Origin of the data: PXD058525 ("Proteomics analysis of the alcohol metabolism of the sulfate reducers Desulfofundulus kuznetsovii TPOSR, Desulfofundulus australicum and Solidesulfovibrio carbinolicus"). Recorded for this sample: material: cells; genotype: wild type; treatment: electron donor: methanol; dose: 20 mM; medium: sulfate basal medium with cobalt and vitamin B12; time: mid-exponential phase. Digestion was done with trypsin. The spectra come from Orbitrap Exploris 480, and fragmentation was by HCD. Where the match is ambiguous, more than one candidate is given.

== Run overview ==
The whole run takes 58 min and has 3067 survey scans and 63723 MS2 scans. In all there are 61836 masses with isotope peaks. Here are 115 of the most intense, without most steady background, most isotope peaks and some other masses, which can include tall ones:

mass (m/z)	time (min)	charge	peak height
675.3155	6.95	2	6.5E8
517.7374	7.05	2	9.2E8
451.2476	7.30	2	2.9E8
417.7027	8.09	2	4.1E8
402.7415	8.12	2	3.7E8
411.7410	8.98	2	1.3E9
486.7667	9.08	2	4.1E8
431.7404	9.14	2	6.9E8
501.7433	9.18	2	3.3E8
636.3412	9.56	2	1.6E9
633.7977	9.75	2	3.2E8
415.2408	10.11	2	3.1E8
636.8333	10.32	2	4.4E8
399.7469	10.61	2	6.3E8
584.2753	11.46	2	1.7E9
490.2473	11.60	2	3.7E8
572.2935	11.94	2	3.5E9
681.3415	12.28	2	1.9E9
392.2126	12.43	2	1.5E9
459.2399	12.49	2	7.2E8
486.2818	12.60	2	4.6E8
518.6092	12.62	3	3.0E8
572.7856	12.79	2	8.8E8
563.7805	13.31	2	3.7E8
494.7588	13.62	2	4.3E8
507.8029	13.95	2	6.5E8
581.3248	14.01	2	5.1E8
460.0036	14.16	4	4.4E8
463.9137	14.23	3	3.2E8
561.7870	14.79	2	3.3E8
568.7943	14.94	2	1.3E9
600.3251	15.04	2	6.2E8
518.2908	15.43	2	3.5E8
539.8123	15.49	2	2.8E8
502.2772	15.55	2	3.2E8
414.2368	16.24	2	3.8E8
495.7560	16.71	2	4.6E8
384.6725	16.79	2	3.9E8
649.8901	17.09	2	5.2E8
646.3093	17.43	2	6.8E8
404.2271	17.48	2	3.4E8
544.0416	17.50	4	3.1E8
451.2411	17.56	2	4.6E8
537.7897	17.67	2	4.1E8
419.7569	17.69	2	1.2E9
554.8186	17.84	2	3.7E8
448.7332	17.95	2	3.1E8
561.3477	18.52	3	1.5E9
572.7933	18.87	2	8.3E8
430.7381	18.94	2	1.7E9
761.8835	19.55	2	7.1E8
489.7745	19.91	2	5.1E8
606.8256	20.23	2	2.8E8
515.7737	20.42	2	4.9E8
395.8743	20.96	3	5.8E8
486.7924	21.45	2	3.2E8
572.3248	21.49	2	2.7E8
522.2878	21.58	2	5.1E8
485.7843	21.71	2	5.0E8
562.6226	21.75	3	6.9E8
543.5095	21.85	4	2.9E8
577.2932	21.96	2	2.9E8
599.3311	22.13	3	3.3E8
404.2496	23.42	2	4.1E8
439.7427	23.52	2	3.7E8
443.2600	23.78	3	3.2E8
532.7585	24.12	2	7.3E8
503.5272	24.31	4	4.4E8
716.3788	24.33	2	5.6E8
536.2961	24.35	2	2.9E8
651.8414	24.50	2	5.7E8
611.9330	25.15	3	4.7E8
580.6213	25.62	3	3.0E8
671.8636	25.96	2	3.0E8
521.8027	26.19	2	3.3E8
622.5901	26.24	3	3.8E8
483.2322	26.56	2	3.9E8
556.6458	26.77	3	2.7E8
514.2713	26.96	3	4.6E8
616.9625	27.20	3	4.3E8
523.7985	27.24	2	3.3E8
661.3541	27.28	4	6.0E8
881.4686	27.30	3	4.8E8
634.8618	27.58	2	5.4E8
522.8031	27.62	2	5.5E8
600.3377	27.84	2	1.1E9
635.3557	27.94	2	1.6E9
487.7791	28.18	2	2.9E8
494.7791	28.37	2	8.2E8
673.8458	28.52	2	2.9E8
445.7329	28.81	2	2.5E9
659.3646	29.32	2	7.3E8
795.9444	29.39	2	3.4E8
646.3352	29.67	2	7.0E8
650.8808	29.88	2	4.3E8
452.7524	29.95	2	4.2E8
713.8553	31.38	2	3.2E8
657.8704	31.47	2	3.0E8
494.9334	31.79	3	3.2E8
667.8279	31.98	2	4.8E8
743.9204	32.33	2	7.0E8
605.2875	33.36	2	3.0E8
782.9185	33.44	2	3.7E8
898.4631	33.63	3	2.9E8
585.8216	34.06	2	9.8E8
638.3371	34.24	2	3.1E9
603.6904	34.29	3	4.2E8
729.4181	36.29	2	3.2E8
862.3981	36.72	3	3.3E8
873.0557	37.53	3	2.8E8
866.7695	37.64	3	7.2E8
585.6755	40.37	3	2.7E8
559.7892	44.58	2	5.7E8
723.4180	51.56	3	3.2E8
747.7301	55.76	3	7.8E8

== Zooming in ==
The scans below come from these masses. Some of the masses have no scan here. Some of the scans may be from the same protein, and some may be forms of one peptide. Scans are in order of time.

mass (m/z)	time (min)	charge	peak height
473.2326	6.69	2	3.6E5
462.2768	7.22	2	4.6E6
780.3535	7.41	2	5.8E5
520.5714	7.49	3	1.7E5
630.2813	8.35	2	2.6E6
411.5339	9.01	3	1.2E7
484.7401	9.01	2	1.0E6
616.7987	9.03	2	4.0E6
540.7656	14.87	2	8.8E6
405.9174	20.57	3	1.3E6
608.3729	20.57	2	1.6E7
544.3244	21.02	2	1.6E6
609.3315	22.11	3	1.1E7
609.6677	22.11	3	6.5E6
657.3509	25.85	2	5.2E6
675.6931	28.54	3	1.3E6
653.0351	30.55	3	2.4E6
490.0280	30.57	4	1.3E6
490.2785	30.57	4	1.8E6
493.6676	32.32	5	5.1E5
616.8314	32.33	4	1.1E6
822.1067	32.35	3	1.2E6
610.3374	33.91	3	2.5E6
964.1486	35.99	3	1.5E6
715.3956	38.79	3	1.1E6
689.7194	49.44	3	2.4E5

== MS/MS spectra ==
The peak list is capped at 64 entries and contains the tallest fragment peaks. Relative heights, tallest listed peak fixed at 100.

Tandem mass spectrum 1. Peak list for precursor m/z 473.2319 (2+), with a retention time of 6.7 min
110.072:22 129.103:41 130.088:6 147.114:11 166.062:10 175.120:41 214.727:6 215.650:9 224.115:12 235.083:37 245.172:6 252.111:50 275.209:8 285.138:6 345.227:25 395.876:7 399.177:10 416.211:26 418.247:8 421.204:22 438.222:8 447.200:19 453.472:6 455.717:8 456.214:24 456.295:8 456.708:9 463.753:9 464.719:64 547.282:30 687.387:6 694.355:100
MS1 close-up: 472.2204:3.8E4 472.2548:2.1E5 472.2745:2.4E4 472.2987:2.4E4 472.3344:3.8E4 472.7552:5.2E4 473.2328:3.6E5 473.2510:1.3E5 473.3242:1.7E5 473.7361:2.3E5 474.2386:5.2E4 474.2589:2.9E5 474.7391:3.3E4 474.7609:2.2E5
Match: NHFEKDR (confidence 99%)
Protein: ATP-dependent Clp protease ATP-binding subunit ClpA (clpA, A0A4P6HKV8, Solidesulfovibrio carbinolicus)
Identified fragments: 175.120 y1 +R, 418.247 y3 +KD, 547.282 y4 +E, 694.355 y5 +F, 416.211 y6^2 +H, 252.111 b2 +NH, 399.177 b3 +F, 235.083 b2-NH3, 224.115 a2, 464.719 precursor-NH3^2, 285.138 HF internal, 110.072 immonium H

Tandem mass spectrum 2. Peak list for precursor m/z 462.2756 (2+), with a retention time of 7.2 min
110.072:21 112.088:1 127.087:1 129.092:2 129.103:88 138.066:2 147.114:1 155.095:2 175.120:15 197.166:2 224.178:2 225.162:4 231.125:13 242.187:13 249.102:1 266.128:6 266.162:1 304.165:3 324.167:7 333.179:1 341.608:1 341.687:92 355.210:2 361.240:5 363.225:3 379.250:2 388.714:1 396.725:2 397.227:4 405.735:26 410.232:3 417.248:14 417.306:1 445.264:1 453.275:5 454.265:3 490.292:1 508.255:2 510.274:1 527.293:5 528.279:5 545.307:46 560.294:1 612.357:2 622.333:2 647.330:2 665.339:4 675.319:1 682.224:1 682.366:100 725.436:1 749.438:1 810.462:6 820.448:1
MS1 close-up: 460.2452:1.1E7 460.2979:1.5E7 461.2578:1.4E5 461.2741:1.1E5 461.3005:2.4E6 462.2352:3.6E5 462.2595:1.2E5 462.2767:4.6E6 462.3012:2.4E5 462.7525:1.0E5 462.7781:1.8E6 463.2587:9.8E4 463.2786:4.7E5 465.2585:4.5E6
Match: LKHQLER (confidence 99%)
Protein: ATP-dependent Clp protease ATP-binding subunit ClpA (clpA, A0A4P6HKV8, Solidesulfovibrio carbinolicus)
Identified fragments: 175.120 y1 +R, 304.165 y2 +E, 417.248 y3 +L, 545.307 y4 +Q, 682.366 y5 +H, 341.687 y5^2, 810.462 y6 +K, 405.735 y6^2, 242.187 b2 +LK, 379.250 b3 +H, 749.438 b6 +QLE, 527.293 y4-H2O, 528.279 y4-NH3, 665.339 y5-NH3, 396.725 y6-H2O^2, 224.178 b2-H2O, 225.162 b2-NH3, 361.240 b3-H2O, 453.275 precursor-H2O^2, 266.128 HQ internal, 266.162 KH internal, 508.255 HQLE internal, 110.072 immonium H, 112.088 immonium R-NH3

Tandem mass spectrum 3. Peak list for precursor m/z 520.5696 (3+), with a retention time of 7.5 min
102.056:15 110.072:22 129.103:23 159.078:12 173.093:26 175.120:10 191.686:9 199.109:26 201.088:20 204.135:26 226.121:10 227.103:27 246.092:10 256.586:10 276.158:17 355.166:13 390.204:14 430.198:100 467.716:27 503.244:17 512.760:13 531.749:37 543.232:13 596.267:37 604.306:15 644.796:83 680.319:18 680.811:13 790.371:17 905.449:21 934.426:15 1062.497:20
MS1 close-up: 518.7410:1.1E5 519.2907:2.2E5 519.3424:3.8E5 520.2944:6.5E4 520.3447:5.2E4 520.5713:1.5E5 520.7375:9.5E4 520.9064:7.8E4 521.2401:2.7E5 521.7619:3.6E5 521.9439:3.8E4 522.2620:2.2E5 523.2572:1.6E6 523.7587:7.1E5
Match: EAAPEGAGSGEERDGK (confidence 99%)
Protein: ATP-dependent Clp protease ATP-binding subunit ClpA (clpA, A0A4P6HKV8, Solidesulfovibrio carbinolicus)
Identified fragments: 204.135 y2 +GK, 604.306 y5 +ERD, 790.371 y7 +GE, 934.426 y9 +GS, 467.716 y9^2, 1062.497 y11 +GA, 531.749 y11^2, 596.267 y12^2 +E, 644.796 y13^2 +P, 680.319 y14^2 +A, 201.088 b2 +EA, 129.103 y1-H2O, 430.198 y8-H2O^2, 102.056 a1, 173.093 a2, 199.109 PE-CO internal, 227.103 PE internal

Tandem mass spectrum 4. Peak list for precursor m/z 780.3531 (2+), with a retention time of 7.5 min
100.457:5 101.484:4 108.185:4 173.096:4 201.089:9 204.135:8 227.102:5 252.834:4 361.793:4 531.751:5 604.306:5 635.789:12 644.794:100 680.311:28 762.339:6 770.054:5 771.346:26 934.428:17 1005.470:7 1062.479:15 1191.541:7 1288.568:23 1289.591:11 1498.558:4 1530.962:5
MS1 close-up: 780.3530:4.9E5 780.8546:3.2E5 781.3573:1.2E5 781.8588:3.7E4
Same neutral mass as scan 3, in a different charge state and at about the same time. Shared peaks include scan 3's b2, y2, y5, y9, y11, y11^2, y13^2 and y14^2.
Match: EAAPEGAGSGEERDGK (confidence 99%)
Protein: ATP-dependent Clp protease ATP-binding subunit ClpA (clpA, A0A4P6HKV8, Solidesulfovibrio carbinolicus)
Identified fragments: 204.135 y2 +GK, 604.306 y5 +ERD, 934.428 y9, 1005.470 y10 +A, 1062.479 y11 +G, 531.751 y11^2, 1191.541 y12 +E, 1288.568 y13 +P, 644.794 y13^2, 680.311 y14^2 +A, 201.089 b2 +EA, 635.789 y13-H2O^2, 771.346 precursor-H2O^2, 227.102 PE internal

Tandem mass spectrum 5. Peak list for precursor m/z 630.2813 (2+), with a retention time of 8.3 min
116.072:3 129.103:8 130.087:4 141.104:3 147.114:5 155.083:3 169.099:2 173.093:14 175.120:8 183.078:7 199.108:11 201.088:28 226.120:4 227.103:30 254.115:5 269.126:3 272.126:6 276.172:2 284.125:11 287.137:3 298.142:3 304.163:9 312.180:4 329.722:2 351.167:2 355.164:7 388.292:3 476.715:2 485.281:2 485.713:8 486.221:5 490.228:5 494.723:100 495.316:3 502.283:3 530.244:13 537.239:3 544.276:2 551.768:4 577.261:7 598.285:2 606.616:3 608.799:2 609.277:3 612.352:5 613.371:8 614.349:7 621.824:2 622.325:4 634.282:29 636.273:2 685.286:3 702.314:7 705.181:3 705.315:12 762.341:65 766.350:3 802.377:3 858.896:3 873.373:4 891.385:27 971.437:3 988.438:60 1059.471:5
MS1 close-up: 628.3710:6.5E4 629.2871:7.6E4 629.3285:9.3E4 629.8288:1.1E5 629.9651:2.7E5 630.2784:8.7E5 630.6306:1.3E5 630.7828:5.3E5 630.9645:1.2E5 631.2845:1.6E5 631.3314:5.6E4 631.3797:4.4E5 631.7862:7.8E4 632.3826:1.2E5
Against scan 3, the neutral mass is about 300.14 Da lighter. Shared peaks include that scan's b2. Moved by the same mass, divided by the ion's charge: scan 3's y5 to 304.163 (y2 here), y7 to 490.228 (y4 here), y9 to 634.282 (y6 here), y11 to 762.341 (y8 here), y13^2 to 494.723 (y10^2 here).
Match: EAAPEGAGSGEER (confidence 99%)
Protein: ATP-dependent Clp protease ATP-binding subunit ClpA (clpA, A0A4P6HKV8, Solidesulfovibrio carbinolicus)
Identified fragments: 175.120 y1 +R, 304.163 y2 +E, 490.228 y4 +GE, 577.261 y5 +S, 634.282 y6 +G, 705.315 y7 +A, 762.341 y8 +G, 891.385 y9 +E, 988.438 y10 +P, 494.723 y10^2, 1059.471 y11 +A, 530.244 y11^2, 201.088 b2 +EA, 272.126 b3 +A, 287.137 y2-NH3, 873.373 y9-H2O, 485.713 y10-H2O^2, 183.078 b2-H2O, 254.115 b3-H2O, 351.167 b4-H2O, 173.093 a2, 141.104 AP-CO internal, 169.099 AP internal, 199.108 PE-CO internal, 227.103 PE internal, 284.125 PEG internal, 298.142 APE internal, 355.164 APEG internal

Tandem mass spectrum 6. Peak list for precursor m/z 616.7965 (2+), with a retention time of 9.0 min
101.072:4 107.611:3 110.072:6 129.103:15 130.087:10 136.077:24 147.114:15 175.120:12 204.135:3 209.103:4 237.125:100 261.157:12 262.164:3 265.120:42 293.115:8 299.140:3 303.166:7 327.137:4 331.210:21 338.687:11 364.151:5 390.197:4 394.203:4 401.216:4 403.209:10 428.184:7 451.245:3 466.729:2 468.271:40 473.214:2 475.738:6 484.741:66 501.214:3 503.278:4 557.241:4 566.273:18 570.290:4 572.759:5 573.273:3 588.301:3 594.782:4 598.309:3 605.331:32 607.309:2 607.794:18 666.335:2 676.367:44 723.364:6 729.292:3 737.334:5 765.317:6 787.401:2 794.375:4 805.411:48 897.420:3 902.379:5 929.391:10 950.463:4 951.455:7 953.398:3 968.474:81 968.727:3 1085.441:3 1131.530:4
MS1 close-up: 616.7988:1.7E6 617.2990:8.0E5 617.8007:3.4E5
Match: TYYEAHHGVR (confidence 99%)
Protein: ATP-dependent Clp protease ATP-binding subunit ClpA (clpA, A0A4P6HKV8, Solidesulfovibrio carbinolicus)
Identified fragments: 175.120 y1 +R, 331.210 y3 +GV, 468.271 y4 +H, 605.331 y5 +H, 303.166 y5^2, 676.367 y6 +A, 338.687 y6^2, 805.411 y7 +E, 403.209 y7^2, 968.474 y8 +Y, 484.741 y8^2, 1131.530 y9 +Y, 566.273 y9^2, 265.120 b2 +TY, 428.184 b3 +Y, 765.317 b6 +EAH, 902.379 b7 +H, 451.245 y4-NH3, 588.301 y5-NH3, 787.401 y7-H2O, 394.203 y7-H2O^2, 950.463 y8-H2O, 951.455 y8-NH3, 475.738 y8-H2O^2, 237.125 a2, 737.334 a6, 607.794 precursor-H2O^2, 209.103 AH internal, 293.115 YE internal, 299.140 YY-CO internal, 327.137 YY internal, 364.151 YEA internal, 501.214 YEAH internal, 110.072 immonium H, 136.077 immonium Y

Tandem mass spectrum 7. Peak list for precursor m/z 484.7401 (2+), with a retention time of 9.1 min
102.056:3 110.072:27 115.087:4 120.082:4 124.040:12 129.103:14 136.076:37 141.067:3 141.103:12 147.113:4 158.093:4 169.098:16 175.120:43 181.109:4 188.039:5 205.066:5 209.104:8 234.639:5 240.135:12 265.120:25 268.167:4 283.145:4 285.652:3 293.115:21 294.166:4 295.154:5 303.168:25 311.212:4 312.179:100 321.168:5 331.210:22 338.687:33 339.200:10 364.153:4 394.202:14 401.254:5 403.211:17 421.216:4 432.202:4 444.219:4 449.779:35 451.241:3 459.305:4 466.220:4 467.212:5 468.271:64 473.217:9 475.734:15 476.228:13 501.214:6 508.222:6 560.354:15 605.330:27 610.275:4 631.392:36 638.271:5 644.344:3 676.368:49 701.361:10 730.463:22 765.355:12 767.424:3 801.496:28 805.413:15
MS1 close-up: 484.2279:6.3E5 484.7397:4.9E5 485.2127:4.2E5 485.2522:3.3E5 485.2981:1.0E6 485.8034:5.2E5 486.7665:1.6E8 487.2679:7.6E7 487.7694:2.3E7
Compared with scan 6, this peptide measures about 264.11 Da lighter. The two peak together, so the shorter may have broken off the longer in the ion source. The peaks in common include scan 6's y3, y4, y5, y5^2, y6, y6^2, y7 and y7^2. Shifted by that mass: that scan's b6 to 501.214 (b4 here), b7 to 638.271 (b5 here).
Match: YEAHHGVR (confidence 99%)
Protein: ATP-dependent Clp protease ATP-binding subunit ClpA (clpA, A0A4P6HKV8, Solidesulfovibrio carbinolicus)
Identified fragments: 175.120 y1 +R, 331.210 y3 +GV, 468.271 y4 +H, 234.639 y4^2, 605.330 y5 +H, 303.168 y5^2, 676.368 y6 +A, 338.687 y6^2, 805.413 y7 +E, 403.211 y7^2, 293.115 b2 +YE, 364.153 b3 +A, 501.214 b4 +H, 638.271 b5 +H, 158.093 y1-NH3, 451.241 y4-NH3, 394.202 y7-H2O^2, 265.120 a2, 473.217 a4, 610.275 a5, 475.734 precursor-H2O^2, 476.228 precursor-NH3^2, 181.109 AH-CO internal, 209.104 AH internal, 102.056 immonium E, 110.072 immonium H, 136.076 immonium Y

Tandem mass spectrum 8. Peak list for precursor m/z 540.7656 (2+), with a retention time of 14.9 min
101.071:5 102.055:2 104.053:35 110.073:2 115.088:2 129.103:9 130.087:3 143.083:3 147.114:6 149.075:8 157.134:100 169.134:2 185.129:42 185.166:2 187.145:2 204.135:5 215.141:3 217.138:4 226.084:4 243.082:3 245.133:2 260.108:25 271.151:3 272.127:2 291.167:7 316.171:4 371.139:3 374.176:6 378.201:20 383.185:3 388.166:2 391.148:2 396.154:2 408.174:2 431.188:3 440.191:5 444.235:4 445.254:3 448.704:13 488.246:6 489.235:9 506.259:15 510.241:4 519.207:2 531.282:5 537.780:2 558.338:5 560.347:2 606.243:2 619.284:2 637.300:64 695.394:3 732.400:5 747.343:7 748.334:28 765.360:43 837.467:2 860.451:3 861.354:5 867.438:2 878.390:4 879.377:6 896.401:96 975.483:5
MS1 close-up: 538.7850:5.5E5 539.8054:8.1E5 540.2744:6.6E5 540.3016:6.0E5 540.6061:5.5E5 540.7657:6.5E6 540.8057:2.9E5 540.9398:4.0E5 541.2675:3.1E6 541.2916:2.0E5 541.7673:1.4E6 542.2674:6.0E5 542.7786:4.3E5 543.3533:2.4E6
Match: AIMQMQSSGK (confidence 99%)
Protein: ATP-dependent Clp protease ATP-binding subunit ClpA (clpA, A0A4P6HKV8, Solidesulfovibrio carbinolicus)
Identified fragments: 147.114 y1 +K, 204.135 y2 +G, 291.167 y3 +S, 378.201 y4 +S, 506.259 y5 +Q, 637.300 y6 +M, 765.360 y7 +Q, 383.185 y7^2, 896.401 y8 +M, 448.704 y8^2, 185.129 b2 +AI, 316.171 b3 +M, 444.235 b4 +Q, 129.103 y1-H2O, 130.087 y1-NH3, 488.246 y5-H2O, 489.235 y5-NH3, 619.284 y6-H2O, 747.343 y7-H2O, 748.334 y7-NH3, 374.176 y7-H2O^2, 878.390 y8-H2O, 879.377 y8-NH3, 440.191 y8-NH3^2, 157.134 a2, 217.138 IM-CO internal, 245.133 IM internal, 260.108 MQ internal, 388.166 QMQ internal, 391.148 MQM internal, 519.207 MQMQ internal, 101.071 immonium Q, 104.053 immonium M

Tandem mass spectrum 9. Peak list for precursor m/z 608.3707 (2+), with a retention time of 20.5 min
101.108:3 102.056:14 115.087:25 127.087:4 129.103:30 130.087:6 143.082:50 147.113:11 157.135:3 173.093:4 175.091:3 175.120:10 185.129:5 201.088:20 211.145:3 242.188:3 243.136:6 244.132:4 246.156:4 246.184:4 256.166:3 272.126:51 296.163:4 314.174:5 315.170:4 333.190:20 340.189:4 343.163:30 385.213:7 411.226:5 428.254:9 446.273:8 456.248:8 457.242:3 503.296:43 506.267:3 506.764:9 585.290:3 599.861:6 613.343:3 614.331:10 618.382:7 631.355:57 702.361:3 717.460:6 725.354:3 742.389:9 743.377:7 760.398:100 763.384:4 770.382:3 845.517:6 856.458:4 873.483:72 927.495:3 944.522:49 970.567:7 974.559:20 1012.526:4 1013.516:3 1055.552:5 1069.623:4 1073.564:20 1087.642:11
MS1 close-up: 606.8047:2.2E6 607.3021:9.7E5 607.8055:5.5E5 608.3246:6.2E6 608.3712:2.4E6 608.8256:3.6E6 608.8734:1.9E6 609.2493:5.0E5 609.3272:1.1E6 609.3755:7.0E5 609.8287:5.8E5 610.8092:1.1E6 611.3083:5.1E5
Match: KLEQVLTSAVK (confidence 90%)
Protein: ATP-dependent Clp protease ATP-binding subunit ClpA (clpA, A0A4P6HKV8, Solidesulfovibrio carbinolicus)
Identified fragments: 147.113 y1 +K, 246.184 y2 +V, 618.382 y6, 717.460 y7 +V, 845.517 y8 +Q, 974.559 y9 +E, 1087.642 y10 +L, 242.188 b2 +KL, 970.567 b9, 1069.623 b10 +V, 129.103 y1-H2O, 130.087 y1-NH3, 101.108 a1, 599.861 precursor-NH3^2, 102.056 immonium E
Apparently also in the isolation window: AAEALEQGLSAR/2 at m/z 608.32, with 143.082 b2, 175.120 y1, 246.156 y2, 272.126 b3, 333.190 y3, 343.163 b4, 446.273 y4, 456.248 b5, 503.296 y5, 585.290 b6, 631.355 y6, 760.398 y7, 873.483 y8, 944.522 y9, 1073.564 y10

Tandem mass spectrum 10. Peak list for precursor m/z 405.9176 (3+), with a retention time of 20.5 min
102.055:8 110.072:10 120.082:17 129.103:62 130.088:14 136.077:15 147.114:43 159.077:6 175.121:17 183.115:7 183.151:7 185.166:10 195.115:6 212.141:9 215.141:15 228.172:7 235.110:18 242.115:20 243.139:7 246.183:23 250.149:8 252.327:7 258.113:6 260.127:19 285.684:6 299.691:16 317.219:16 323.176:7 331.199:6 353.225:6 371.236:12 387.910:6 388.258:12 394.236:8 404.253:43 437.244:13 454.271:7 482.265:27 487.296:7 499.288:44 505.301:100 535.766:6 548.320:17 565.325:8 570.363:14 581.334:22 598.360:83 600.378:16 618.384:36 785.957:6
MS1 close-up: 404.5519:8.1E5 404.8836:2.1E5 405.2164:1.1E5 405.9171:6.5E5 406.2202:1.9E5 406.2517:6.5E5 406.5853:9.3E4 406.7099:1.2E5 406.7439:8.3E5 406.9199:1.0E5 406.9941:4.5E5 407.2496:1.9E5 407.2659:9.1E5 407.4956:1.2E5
Same neutral mass as scan 9, at another charge and at about the same time. Recurring here: scan 9's y1, y2 and y6.
Match: KLEQVLTSAVK (confidence 99%)
Protein: ATP-dependent Clp protease ATP-binding subunit ClpA (clpA, A0A4P6HKV8, Solidesulfovibrio carbinolicus)
Identified fragments: 147.114 y1 +K, 246.183 y2 +V, 317.219 y3 +A, 404.253 y4 +S, 505.301 y5 +T, 618.384 y6 +L, 371.236 b3 +KLE, 499.288 b4 +Q, 250.149 b4^2, 598.360 b5 +V, 129.103 y1-H2O, 130.088 y1-NH3, 228.172 y2-H2O, 487.296 y5-H2O, 600.378 y6-H2O, 353.225 b3-H2O, 482.265 b4-NH3, 581.334 b5-NH3, 570.363 a5, 159.077 SA internal, 215.141 LT internal, 242.115 TSA-H2O internal, 260.127 TSA internal, 102.055 immonium E

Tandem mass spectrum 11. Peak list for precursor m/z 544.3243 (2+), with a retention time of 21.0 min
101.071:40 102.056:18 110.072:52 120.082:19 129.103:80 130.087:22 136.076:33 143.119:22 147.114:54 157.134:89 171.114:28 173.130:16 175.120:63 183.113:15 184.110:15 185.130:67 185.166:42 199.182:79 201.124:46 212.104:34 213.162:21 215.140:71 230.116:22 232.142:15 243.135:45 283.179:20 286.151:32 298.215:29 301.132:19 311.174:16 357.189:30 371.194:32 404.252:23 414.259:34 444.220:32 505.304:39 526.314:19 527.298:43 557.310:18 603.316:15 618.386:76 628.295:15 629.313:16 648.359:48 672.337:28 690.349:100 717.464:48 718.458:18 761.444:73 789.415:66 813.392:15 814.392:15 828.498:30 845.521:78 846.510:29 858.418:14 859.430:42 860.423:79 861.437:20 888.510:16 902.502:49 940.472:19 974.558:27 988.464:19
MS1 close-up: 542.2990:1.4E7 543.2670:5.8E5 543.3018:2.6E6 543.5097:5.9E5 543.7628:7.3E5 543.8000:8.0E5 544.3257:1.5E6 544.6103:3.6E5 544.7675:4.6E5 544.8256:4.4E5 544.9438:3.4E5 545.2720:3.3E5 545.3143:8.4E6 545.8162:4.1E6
Against scan 9, the neutral mass is about 128.09 Da lighter. The peaks in common include that scan's y1, y6, y7, y8 and y9.
Match: LEQVLTSAVK (confidence 99%)
Protein: ATP-dependent Clp protease ATP-binding subunit ClpA (clpA, A0A4P6HKV8, Solidesulfovibrio carbinolicus)
Identified fragments: 147.114 y1 +K, 404.252 y4 +SAV, 505.304 y5 +T, 618.386 y6 +L, 717.464 y7 +V, 845.521 y8 +Q, 974.558 y9 +E, 243.135 b2 +LE, 371.194 b3 +Q, 129.103 y1-H2O, 130.087 y1-NH3, 828.498 y8-NH3, 414.259 y8-H2O^2, 215.140 a2, 101.071 immonium Q, 102.056 immonium E

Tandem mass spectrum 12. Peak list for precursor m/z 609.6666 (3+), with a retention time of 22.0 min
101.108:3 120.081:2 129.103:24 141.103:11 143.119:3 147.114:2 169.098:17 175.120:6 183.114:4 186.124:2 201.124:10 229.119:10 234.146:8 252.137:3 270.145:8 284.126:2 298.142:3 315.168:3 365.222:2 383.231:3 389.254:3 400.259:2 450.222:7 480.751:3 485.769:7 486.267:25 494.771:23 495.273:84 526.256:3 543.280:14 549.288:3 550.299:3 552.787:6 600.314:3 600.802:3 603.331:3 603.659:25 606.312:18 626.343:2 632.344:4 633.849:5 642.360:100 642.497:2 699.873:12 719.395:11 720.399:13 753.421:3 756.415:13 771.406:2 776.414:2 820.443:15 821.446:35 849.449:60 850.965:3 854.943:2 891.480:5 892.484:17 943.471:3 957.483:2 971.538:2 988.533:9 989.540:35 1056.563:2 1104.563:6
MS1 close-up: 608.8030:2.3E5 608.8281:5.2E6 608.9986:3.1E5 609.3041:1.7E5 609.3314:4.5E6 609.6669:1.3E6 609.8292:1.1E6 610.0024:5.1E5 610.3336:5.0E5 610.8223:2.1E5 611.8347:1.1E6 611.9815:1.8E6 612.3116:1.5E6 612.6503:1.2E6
Match: KGEIDPLIGRDNELTR as its M+1 isotope (confidence 99%)
Protein: ATP-dependent Clp protease ATP-binding subunit ClpA (clpA, A0A4P6HKV8, Solidesulfovibrio carbinolicus)
Identified fragments: 175.120 y1 +R, 389.254 y3 +LT, 632.344 y5 +NE, 480.751 y8^2 +GRD, 642.360 y11^2 +PLI, 699.873 y12^2 +D, 756.415 y13^2 +I, 849.449 y15^2 +GE, 186.124 b2 +KG, 315.168 b3 +E, 543.280 b5 +ID, 753.421 b7 +PL, 943.471 y8-NH3, 1056.563 y9-NH3, 633.849 y11-NH3^2, 169.098 b2-NH3, 298.142 b3-NH3, 526.256 b5-NH3, 101.108 a1, 603.331 precursor-H2O^3, 603.659 precursor-NH3^3

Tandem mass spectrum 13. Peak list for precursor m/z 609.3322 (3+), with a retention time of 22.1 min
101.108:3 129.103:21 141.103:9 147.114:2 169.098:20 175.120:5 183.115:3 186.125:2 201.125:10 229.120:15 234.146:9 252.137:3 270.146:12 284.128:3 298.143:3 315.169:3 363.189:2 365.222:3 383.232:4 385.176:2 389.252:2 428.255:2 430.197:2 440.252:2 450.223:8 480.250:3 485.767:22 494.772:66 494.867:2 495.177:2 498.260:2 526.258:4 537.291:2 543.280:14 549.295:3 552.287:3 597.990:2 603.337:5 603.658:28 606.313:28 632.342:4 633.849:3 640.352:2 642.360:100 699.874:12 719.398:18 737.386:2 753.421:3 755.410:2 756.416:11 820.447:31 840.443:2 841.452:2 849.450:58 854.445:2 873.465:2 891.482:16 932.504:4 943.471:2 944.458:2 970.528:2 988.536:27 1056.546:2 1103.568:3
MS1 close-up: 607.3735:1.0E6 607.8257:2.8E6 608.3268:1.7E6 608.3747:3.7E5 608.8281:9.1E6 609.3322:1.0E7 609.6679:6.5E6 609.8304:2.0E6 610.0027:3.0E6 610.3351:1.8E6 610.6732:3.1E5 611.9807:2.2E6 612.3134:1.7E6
Match: KGEIDPLIGRDNELTR (confidence 99%)
Protein: ATP-dependent Clp protease ATP-binding subunit ClpA (clpA, A0A4P6HKV8, Solidesulfovibrio carbinolicus)
Identified fragments: 175.120 y1 +R, 389.252 y3 +LT, 632.342 y5 +NE, 537.291 y9^2, 642.360 y11^2 +PL, 699.874 y12^2 +D, 756.416 y13^2 +I, 849.450 y15^2 +GE, 186.125 b2 +KG, 315.169 b3 +E, 428.255 b4 +I, 543.280 b5 +D, 753.421 b7 +PL, 943.471 y8-NH3, 1056.546 y9-NH3, 633.849 y11-NH3^2, 840.443 y15-H2O^2, 169.098 b2-NH3, 298.143 b3-NH3, 526.258 b5-NH3, 101.108 a1, 603.658 precursor-NH3^3
Apparently also in the isolation window: IDPATLGVSESK/2 at m/z 608.83, with 147.114 y1, 229.120 b2, 234.146 y2, 363.189 y3, 450.223 y4, 498.260 b5, 606.313 y6, 719.398 y7, 820.447 y8, 891.482 y9, 988.536 y10, 1103.568 y11

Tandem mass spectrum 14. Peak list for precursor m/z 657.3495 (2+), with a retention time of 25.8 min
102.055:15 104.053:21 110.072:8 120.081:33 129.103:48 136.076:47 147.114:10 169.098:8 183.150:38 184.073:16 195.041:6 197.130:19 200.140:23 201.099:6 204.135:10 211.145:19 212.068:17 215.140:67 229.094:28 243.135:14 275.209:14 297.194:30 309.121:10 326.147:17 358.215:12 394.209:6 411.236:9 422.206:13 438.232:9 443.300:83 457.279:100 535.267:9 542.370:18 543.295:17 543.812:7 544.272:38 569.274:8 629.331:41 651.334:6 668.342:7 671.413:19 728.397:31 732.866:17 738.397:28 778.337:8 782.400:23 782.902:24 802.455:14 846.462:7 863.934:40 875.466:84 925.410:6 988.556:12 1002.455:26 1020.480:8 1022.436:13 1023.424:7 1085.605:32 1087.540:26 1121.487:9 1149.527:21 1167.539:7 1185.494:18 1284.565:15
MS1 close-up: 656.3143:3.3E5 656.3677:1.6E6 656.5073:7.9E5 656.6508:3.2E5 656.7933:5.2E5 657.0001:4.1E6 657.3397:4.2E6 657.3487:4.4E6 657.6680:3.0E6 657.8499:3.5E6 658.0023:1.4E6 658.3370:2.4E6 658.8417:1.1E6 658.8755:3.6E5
Match: NNPIFVGDPGVGK (confidence 99%)
Protein: ATP-dependent Clp protease ATP-binding subunit ClpA (clpA, A0A4P6HKV8, Solidesulfovibrio carbinolicus)
Identified fragments: 147.114 y1 +K, 204.135 y2 +G, 457.279 y5 +PGV, 629.331 y7 +GD, 728.397 y8 +V, 875.466 y9 +F, 988.556 y10 +I, 1085.605 y11 +P, 229.094 b2 +NN, 326.147 b3 +P, 129.103 y1-H2O, 212.068 b2-NH3, 309.121 b3-NH3, 422.206 b4-NH3, 569.274 b5-NH3, 668.342 b6-NH3, 201.099 a2, 358.215 PIF internal, 120.081 immonium F
Apparently also in the isolation window: ELYVERDDFMEVPAKK/3 at m/z 657.00, with 243.135 b2, 275.209 y2, 443.300 y4, 542.370 y5, 671.413 y6, 802.455 y7, 1167.539 b9

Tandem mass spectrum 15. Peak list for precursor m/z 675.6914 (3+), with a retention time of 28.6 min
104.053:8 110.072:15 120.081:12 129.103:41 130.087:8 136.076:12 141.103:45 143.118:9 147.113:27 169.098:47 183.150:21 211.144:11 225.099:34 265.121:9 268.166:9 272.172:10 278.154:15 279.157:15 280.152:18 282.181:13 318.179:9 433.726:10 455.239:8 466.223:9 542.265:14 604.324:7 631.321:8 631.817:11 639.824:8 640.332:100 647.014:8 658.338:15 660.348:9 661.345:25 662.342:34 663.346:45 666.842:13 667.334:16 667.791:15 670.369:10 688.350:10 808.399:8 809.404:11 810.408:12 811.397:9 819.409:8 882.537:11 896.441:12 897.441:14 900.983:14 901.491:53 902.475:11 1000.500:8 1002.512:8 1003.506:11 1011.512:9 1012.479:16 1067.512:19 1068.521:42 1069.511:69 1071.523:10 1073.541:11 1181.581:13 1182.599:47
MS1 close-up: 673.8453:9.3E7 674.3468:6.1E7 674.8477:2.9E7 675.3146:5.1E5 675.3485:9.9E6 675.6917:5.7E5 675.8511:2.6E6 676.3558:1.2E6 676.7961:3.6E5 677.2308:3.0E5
Match: SHGISRLDVLEYISHGGGK (confidence 90%)
Protein: ATP-dependent Clp protease ATP-binding subunit ClpA (clpA, A0A4P6HKV8, Solidesulfovibrio carbinolicus)
Identified fragments: 147.113 y1 +K, 318.179 y4 +GGG, 455.239 y5 +H, 542.265 y6 +S, 900.983 y17^2, 225.099 b2 +SH, 433.726 b8^2, 604.324 b11^2 +VLE, 129.103 y1-H2O, 130.087 y1-NH3, 902.475 b17-H2O^2, 110.072 immonium H, 136.076 immonium Y

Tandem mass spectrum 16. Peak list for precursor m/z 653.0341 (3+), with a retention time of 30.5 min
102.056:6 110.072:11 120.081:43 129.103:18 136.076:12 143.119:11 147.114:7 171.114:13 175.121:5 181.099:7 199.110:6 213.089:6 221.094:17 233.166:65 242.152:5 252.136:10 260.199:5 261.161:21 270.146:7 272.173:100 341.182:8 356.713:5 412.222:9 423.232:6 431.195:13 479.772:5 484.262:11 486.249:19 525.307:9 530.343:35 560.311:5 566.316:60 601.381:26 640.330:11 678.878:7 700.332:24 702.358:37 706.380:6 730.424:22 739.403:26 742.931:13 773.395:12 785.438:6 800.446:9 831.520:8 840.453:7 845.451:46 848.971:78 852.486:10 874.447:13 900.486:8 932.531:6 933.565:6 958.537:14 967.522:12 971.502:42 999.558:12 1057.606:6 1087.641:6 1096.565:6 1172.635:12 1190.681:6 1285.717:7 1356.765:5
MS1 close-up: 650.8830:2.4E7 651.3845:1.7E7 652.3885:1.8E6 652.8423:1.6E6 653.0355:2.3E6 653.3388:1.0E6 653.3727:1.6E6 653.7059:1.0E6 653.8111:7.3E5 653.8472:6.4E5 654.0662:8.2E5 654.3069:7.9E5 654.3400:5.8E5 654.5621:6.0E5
Match: FLPDKAIDVIDEAGAVRK (confidence 99%)
Protein: ATP-dependent Clp protease ATP-binding subunit ClpA (clpA, A0A4P6HKV8, Solidesulfovibrio carbinolicus)
Identified fragments: 147.114 y1 +K, 530.343 y5, 601.381 y6 +A, 730.424 y7 +E, 845.451 y8 +D, 423.232 y8^2, 958.537 y9 +I, 479.772 y9^2, 1057.606 y10 +V, 1172.635 y11 +D, 1285.717 y12 +I, 1356.765 y13 +A, 678.878 y13^2, 742.931 y14^2 +K, 800.446 y15^2 +D, 848.971 y16^2 +P, 566.316 y16^3, 261.161 b2 +FL, 900.486 b8, 999.558 b9 +V, 129.103 y1-H2O, 356.713 y7-H2O^2, 840.453 y16-NH3^2, 233.166 a2, 143.119 AV-CO internal, 171.114 AV internal, 213.089 PD internal, 341.182 PDK internal, 412.222 PDKA internal, 525.307 PDKAI internal, 640.330 PDKAID internal, 102.056 immonium E, 120.081 immonium F
Apparently also in the isolation window: YGLPTAPAFDPR/2 at m/z 652.84, with 175.121 y1, 221.094 b2, 272.173 y2, 702.358 y6, 773.395 y7, 874.447 y8, 971.502 y9

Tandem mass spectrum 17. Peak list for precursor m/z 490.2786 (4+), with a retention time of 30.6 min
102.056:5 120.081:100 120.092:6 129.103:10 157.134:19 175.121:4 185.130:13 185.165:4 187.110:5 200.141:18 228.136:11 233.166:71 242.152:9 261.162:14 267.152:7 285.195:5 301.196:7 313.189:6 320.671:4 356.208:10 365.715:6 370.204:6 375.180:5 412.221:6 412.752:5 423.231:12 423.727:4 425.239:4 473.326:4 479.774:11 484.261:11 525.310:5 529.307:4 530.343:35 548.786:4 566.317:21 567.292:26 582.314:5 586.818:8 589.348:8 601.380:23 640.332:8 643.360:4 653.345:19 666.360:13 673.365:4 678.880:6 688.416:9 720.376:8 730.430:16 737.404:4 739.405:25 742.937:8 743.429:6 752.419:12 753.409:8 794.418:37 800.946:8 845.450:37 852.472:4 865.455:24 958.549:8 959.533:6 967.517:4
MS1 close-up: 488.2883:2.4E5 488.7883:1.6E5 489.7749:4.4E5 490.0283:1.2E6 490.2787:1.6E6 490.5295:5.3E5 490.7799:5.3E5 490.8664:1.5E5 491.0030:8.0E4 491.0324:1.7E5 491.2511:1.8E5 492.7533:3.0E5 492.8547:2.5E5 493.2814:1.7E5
Match: FLPDKAIDVIDEAGAVRK as its M+1 isotope (confidence 99%)
Protein: ATP-dependent Clp protease ATP-binding subunit ClpA (clpA, A0A4P6HKV8, Solidesulfovibrio carbinolicus)
Identified fragments: 473.326 y4, 530.343 y5 +G, 601.380 y6 +A, 301.196 y6^2, 730.430 y7 +E, 365.715 y7^2, 845.450 y8 +D, 423.231 y8^2, 958.549 y9 +I, 479.774 y9^2, 529.307 y10^2 +V, 586.818 y11^2 +D, 643.360 y12^2 +I, 678.880 y13^2 +A, 742.937 y14^2 +K, 566.317 y16^3 +PD, 261.162 b2 +FL, 129.103 y1-H2O, 233.166 a2, 157.134 AI-CO internal, 185.130 AI internal, 200.141 KA internal, 228.136 GAV internal, 412.221 PDKA internal, 525.310 PDKAI internal, 640.332 PDKAID internal, 102.056 immonium E, 120.081 immonium F

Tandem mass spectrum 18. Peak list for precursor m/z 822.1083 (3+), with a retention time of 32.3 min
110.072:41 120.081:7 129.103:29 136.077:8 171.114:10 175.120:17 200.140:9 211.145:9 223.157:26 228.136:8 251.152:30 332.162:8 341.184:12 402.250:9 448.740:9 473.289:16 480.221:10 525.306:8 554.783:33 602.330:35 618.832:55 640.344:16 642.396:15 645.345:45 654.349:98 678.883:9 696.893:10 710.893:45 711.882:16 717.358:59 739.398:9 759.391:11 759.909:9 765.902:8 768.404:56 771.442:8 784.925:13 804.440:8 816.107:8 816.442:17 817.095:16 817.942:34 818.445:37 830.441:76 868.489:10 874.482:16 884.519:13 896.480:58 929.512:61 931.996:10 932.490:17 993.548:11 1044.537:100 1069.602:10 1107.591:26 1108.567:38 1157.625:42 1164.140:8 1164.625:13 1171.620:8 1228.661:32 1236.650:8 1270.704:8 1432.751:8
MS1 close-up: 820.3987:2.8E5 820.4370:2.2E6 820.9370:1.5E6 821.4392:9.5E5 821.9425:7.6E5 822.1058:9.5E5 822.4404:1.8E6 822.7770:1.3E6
Match: HINDRFLPDKAIDVIDEAGAVR (confidence 99%)
Protein: ATP-dependent Clp protease ATP-binding subunit ClpA (clpA, A0A4P6HKV8, Solidesulfovibrio carbinolicus)
Identified fragments: 175.120 y1 +R, 402.250 y4 +GAV, 473.289 y5 +A, 602.330 y6 +E, 717.358 y7 +D, 830.441 y8 +I, 929.512 y9 +V, 1044.537 y10 +D, 1157.625 y11 +I, 1228.661 y12 +A, 678.883 y13^2 +K, 784.925 y15^2 +PD, 1107.591 y20^2, 1164.140 y21^2 +I, 251.152 b2 +HI, 480.221 b4 +ND, 896.480 b7 +RFL, 448.740 b7^2, 1108.567 b9 +PD, 554.783 b9^2, 1236.650 b10 +K, 618.832 b10^2, 654.349 b11^2 +A, 710.893 b12^2 +I, 768.404 b13^2 +D, 817.942 b14^2 +V, 874.482 b15^2 +I, 931.996 b16^2 +D, 645.345 b11-H2O^2, 223.157 a2, 868.489 a7, 816.107 precursor-H2O^3, 171.114 AV internal, 200.140 KA internal, 211.145 LP internal, 228.136 IN internal, 341.184 PDK internal, 525.306 PDKAI internal, 110.072 immonium H, 120.081 immonium F, 816.442 precursor-H2O^3 M+1, 818.445 b14^2 M+1, 932.490 b16^2 M+1

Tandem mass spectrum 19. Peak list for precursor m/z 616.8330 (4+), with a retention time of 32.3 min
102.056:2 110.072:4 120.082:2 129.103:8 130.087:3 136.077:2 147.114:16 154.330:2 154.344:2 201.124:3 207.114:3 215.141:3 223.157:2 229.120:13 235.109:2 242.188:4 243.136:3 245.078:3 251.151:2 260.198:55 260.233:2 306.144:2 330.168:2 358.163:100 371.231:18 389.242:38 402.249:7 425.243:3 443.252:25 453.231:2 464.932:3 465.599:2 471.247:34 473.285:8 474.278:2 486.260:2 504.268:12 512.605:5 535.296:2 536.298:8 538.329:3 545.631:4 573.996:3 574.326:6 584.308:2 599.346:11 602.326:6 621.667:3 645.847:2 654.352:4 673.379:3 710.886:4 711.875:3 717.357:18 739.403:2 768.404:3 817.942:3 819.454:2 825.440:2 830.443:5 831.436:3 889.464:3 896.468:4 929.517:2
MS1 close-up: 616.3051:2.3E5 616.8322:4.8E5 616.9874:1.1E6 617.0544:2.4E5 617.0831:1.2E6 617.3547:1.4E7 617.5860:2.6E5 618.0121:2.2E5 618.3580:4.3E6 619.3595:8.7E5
Same neutral mass as scan 18, in a different charge state and at about the same time. Recurring here: that scan's b13^2, b14^2, y4, y5, y6, y7, y8 and y9.
Match: HINDRFLPDKAIDVIDEAGAVR (confidence 90%)
Protein: ATP-dependent Clp protease ATP-binding subunit ClpA (clpA, A0A4P6HKV8, Solidesulfovibrio carbinolicus)
Identified fragments: 402.249 y4, 473.285 y5 +A, 602.326 y6 +E, 717.357 y7 +D, 830.443 y8 +I, 929.517 y9 +V, 251.151 b2 +HI, 896.468 b7, 654.352 b11^2, 710.886 b12^2 +I, 768.404 b13^2 +D, 512.605 b13^3, 817.942 b14^2 +V, 545.631 b14^3, 621.667 b16^3 +ID, 584.308 y6-H2O, 645.847 b11-NH3^2, 223.157 a2, 102.056 immonium E, 110.072 immonium H, 120.082 immonium F

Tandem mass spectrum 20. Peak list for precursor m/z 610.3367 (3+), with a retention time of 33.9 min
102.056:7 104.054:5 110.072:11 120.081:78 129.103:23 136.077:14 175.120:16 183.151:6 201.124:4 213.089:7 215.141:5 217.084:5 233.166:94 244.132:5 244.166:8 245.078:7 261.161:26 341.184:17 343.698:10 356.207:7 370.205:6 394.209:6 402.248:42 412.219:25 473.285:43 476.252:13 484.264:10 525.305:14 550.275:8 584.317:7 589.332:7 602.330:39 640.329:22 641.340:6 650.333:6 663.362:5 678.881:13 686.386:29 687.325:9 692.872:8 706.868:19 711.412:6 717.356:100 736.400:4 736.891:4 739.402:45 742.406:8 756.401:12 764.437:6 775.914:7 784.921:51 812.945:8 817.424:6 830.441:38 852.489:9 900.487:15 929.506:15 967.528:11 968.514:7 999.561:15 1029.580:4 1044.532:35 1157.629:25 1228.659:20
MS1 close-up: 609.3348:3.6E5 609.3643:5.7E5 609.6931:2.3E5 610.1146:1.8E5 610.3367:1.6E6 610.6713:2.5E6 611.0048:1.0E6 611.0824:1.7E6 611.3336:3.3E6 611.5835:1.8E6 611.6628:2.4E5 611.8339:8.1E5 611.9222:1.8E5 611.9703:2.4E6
Compared with scan 16, the neutral mass is about 128.09 Da lighter. Recurring here: scan 16's b2, b8 and b9. Moved by the same mass: that scan's y5 to 402.248 (y4 here), y6 to 473.285 (y5 here), y7 to 602.330 (y6 here), y8 to 717.356 (y7 here), y9 to 830.441 (y8 here).
Match: FLPDKAIDVIDEAGAVR (confidence 99%)
Protein: ATP-dependent Clp protease ATP-binding subunit ClpA (clpA, A0A4P6HKV8, Solidesulfovibrio carbinolicus)
Identified fragments: 175.120 y1 +R, 402.248 y4 +GAV, 473.285 y5 +A, 602.330 y6 +E, 717.356 y7 +D, 830.441 y8 +I, 929.506 y9 +V, 1044.532 y10 +D, 1157.629 y11 +I, 1228.659 y12 +A, 678.881 y13^2 +K, 736.400 y14^2 +D, 784.921 y15^2 +P, 261.161 b2 +FL, 900.487 b8, 999.561 b9 +V, 775.914 y15-H2O^2, 233.166 a2, 213.089 PD internal, 217.084 DE-CO internal, 244.132 DK internal, 245.078 DE internal, 341.184 PDK internal, 412.219 PDKA internal, 525.305 PDKAI internal, 640.329 PDKAID internal, 102.056 immonium E, 120.081 immonium F
Apparently also in the isolation window: LGHGNALAQIYHHVIMPLATER/4 at m/z 611.08, with 476.252 y4, 550.275 b6, 589.332 y5, 663.362 b7, 686.386 y6, 817.424 y7, 1029.580 y9

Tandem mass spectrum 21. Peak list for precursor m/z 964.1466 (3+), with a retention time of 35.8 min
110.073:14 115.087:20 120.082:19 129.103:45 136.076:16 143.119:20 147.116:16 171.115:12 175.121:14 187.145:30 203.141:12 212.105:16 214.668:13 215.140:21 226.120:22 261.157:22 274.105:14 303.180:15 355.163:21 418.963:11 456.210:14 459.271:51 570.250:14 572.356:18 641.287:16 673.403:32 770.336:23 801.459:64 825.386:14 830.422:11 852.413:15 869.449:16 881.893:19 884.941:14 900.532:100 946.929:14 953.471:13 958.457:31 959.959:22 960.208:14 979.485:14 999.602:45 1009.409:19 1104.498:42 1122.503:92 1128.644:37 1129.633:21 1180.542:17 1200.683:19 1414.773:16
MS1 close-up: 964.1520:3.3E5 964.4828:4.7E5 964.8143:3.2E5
Match: FFTDHMETLPQETNAEVVQTLGVQR (confidence 99%)
Protein: ATP-dependent Clp protease ATP-binding subunit ClpA (clpA, A0A4P6HKV8, Solidesulfovibrio carbinolicus)
Identified fragments: 175.121 y1 +R, 303.180 y2 +Q, 459.271 y4 +GV, 572.356 y5 +L, 673.403 y6 +T, 801.459 y7 +Q, 900.532 y8 +V, 999.602 y9 +V, 1128.644 y10 +E, 1414.773 y13 +TNA, 1009.409 b8, 1122.503 b9 +L, 881.893 b15^2, 1104.498 b9-H2O, 143.119 LG-CO internal, 171.115 LG internal, 187.145 TL-CO internal, 215.140 TL internal, 226.120 PQ internal, 355.163 PQE internal, 456.210 PQET internal, 110.073 immonium H, 120.082 immonium F

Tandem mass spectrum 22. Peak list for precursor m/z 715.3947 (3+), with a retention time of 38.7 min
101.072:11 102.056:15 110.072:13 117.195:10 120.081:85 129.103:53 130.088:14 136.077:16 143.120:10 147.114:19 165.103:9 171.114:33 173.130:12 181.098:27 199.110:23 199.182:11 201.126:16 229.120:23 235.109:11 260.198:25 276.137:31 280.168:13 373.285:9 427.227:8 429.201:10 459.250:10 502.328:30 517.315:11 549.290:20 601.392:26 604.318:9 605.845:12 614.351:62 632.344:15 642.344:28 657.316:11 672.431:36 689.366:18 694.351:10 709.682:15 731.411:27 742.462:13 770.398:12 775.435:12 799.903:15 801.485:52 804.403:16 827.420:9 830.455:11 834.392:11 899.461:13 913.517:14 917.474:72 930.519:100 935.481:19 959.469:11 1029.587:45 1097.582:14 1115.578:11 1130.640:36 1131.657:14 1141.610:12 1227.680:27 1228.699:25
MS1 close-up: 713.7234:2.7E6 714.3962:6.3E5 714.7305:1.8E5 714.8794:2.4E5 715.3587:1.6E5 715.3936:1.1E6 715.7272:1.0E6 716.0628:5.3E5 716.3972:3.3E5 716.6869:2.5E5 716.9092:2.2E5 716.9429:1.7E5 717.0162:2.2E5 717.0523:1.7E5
Match: FQKIDVGEPTVEEAVEILK (confidence 99%)
Protein: ATP-dependent Clp protease ATP-binding subunit ClpA (clpA, A0A4P6HKV8, Solidesulfovibrio carbinolicus)
Identified fragments: 147.114 y1 +K, 260.198 y2 +L, 373.285 y3 +I, 502.328 y4 +E, 601.392 y5 +V, 672.431 y6 +A, 801.485 y7 +E, 930.519 y8 +E, 1029.587 y9 +V, 1130.640 y10 +T, 1227.680 y11 +P, 614.351 y11^2, 276.137 b2 +FQ, 517.315 b4 +KI, 632.344 b5 +D, 731.411 b6 +V, 917.474 b8 +GE, 459.250 b8^2, 1115.578 b10 +PT, 129.103 y1-H2O, 130.088 y1-NH3, 605.845 y11-NH3^2, 899.461 b8-H2O, 1097.582 b10-H2O, 549.290 b10-H2O^2, 143.120 AV-CO internal, 171.114 AV internal, 173.130 TV-CO internal, 181.098 PT-H2O internal, 199.110 PT internal, 201.126 TV internal, 229.120 ID internal, 429.201 VEEA internal, 101.072 immonium Q, 102.056 immonium E, 120.081 immonium F

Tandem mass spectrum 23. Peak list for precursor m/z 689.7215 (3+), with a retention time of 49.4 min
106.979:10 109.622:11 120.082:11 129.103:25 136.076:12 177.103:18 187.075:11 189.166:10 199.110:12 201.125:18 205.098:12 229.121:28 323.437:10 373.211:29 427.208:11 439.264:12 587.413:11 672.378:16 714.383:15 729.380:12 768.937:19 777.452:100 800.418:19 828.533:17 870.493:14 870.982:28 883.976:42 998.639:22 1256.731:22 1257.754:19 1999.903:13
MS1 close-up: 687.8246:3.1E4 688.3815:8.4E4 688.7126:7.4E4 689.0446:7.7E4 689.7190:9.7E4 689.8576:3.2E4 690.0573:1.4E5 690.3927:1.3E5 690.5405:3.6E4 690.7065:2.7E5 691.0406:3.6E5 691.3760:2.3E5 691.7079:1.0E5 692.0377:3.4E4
Match: IDVGEPTVEEAVEILKGLR (confidence 90%)
Protein: ATP-dependent Clp protease ATP-binding subunit ClpA (clpA, A0A4P6HKV8, Solidesulfovibrio carbinolicus)
Identified fragments: 828.533 y7, 998.639 y9 +AV, 1256.731 y11 +EE, 777.452 y14^2 +PTV, 870.493 y16^2 +GE, 229.121 b2 +ID, 768.937 y14-NH3^2, 201.125 a2

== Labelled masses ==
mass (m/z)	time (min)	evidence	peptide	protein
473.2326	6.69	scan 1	NHFEKDR	clpA
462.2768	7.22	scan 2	LKHQLER	clpA
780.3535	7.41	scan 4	EAAPEGAGSGEERDGK	clpA
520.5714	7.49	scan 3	EAAPEGAGSGEERDGK	clpA
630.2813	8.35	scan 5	EAAPEGAGSGEER	clpA
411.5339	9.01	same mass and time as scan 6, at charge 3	TYYEAHHGVR	clpA
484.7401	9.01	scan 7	YEAHHGVR	clpA
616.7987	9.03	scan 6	TYYEAHHGVR	clpA
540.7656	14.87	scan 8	AIMQMQSSGK	clpA
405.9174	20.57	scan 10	KLEQVLTSAVK	clpA
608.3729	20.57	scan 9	KLEQVLTSAVK	clpA
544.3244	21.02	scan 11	LEQVLTSAVK	clpA
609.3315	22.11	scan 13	KGEIDPLIGRDNELTR	clpA
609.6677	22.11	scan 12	KGEIDPLIGRDNELTR as its M+1 isotope	clpA
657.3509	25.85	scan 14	NNPIFVGDPGVGK	clpA
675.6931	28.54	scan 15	SHGISRLDVLEYISHGGGK	clpA
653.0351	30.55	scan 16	FLPDKAIDVIDEAGAVRK	clpA
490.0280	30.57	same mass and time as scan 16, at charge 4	FLPDKAIDVIDEAGAVRK	clpA
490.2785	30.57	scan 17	FLPDKAIDVIDEAGAVRK as its M+1 isotope	clpA
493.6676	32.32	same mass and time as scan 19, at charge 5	HINDRFLPDKAIDVIDEAGAVR	clpA
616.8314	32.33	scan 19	HINDRFLPDKAIDVIDEAGAVR	clpA
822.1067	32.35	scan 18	HINDRFLPDKAIDVIDEAGAVR	clpA
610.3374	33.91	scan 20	FLPDKAIDVIDEAGAVR	clpA
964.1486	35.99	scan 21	FFTDHMETLPQETNAEVVQTLGVQR	clpA
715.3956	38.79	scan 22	FQKIDVGEPTVEEAVEILK	clpA
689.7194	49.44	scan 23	IDVGEPTVEEAVEILKGLR	clpA

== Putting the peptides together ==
- Scans 1, 2, 3, 4, 5, 6, 7, 8, 9, 10, 11, 12, 13, 14, 15, 16, 17, 18, 19, 20, 21, 22 and 23: 18 peptides of ATP-dependent Clp protease ATP-binding subunit ClpA (clpA, A0A4P6HKV8, Solidesulfovibrio carbinolicus). These scans cover residues 5-15, 54-85, 90-99, 125-159, 178-193, 204-216, 325-331, 337-368 and 384-406 of its 762 residues.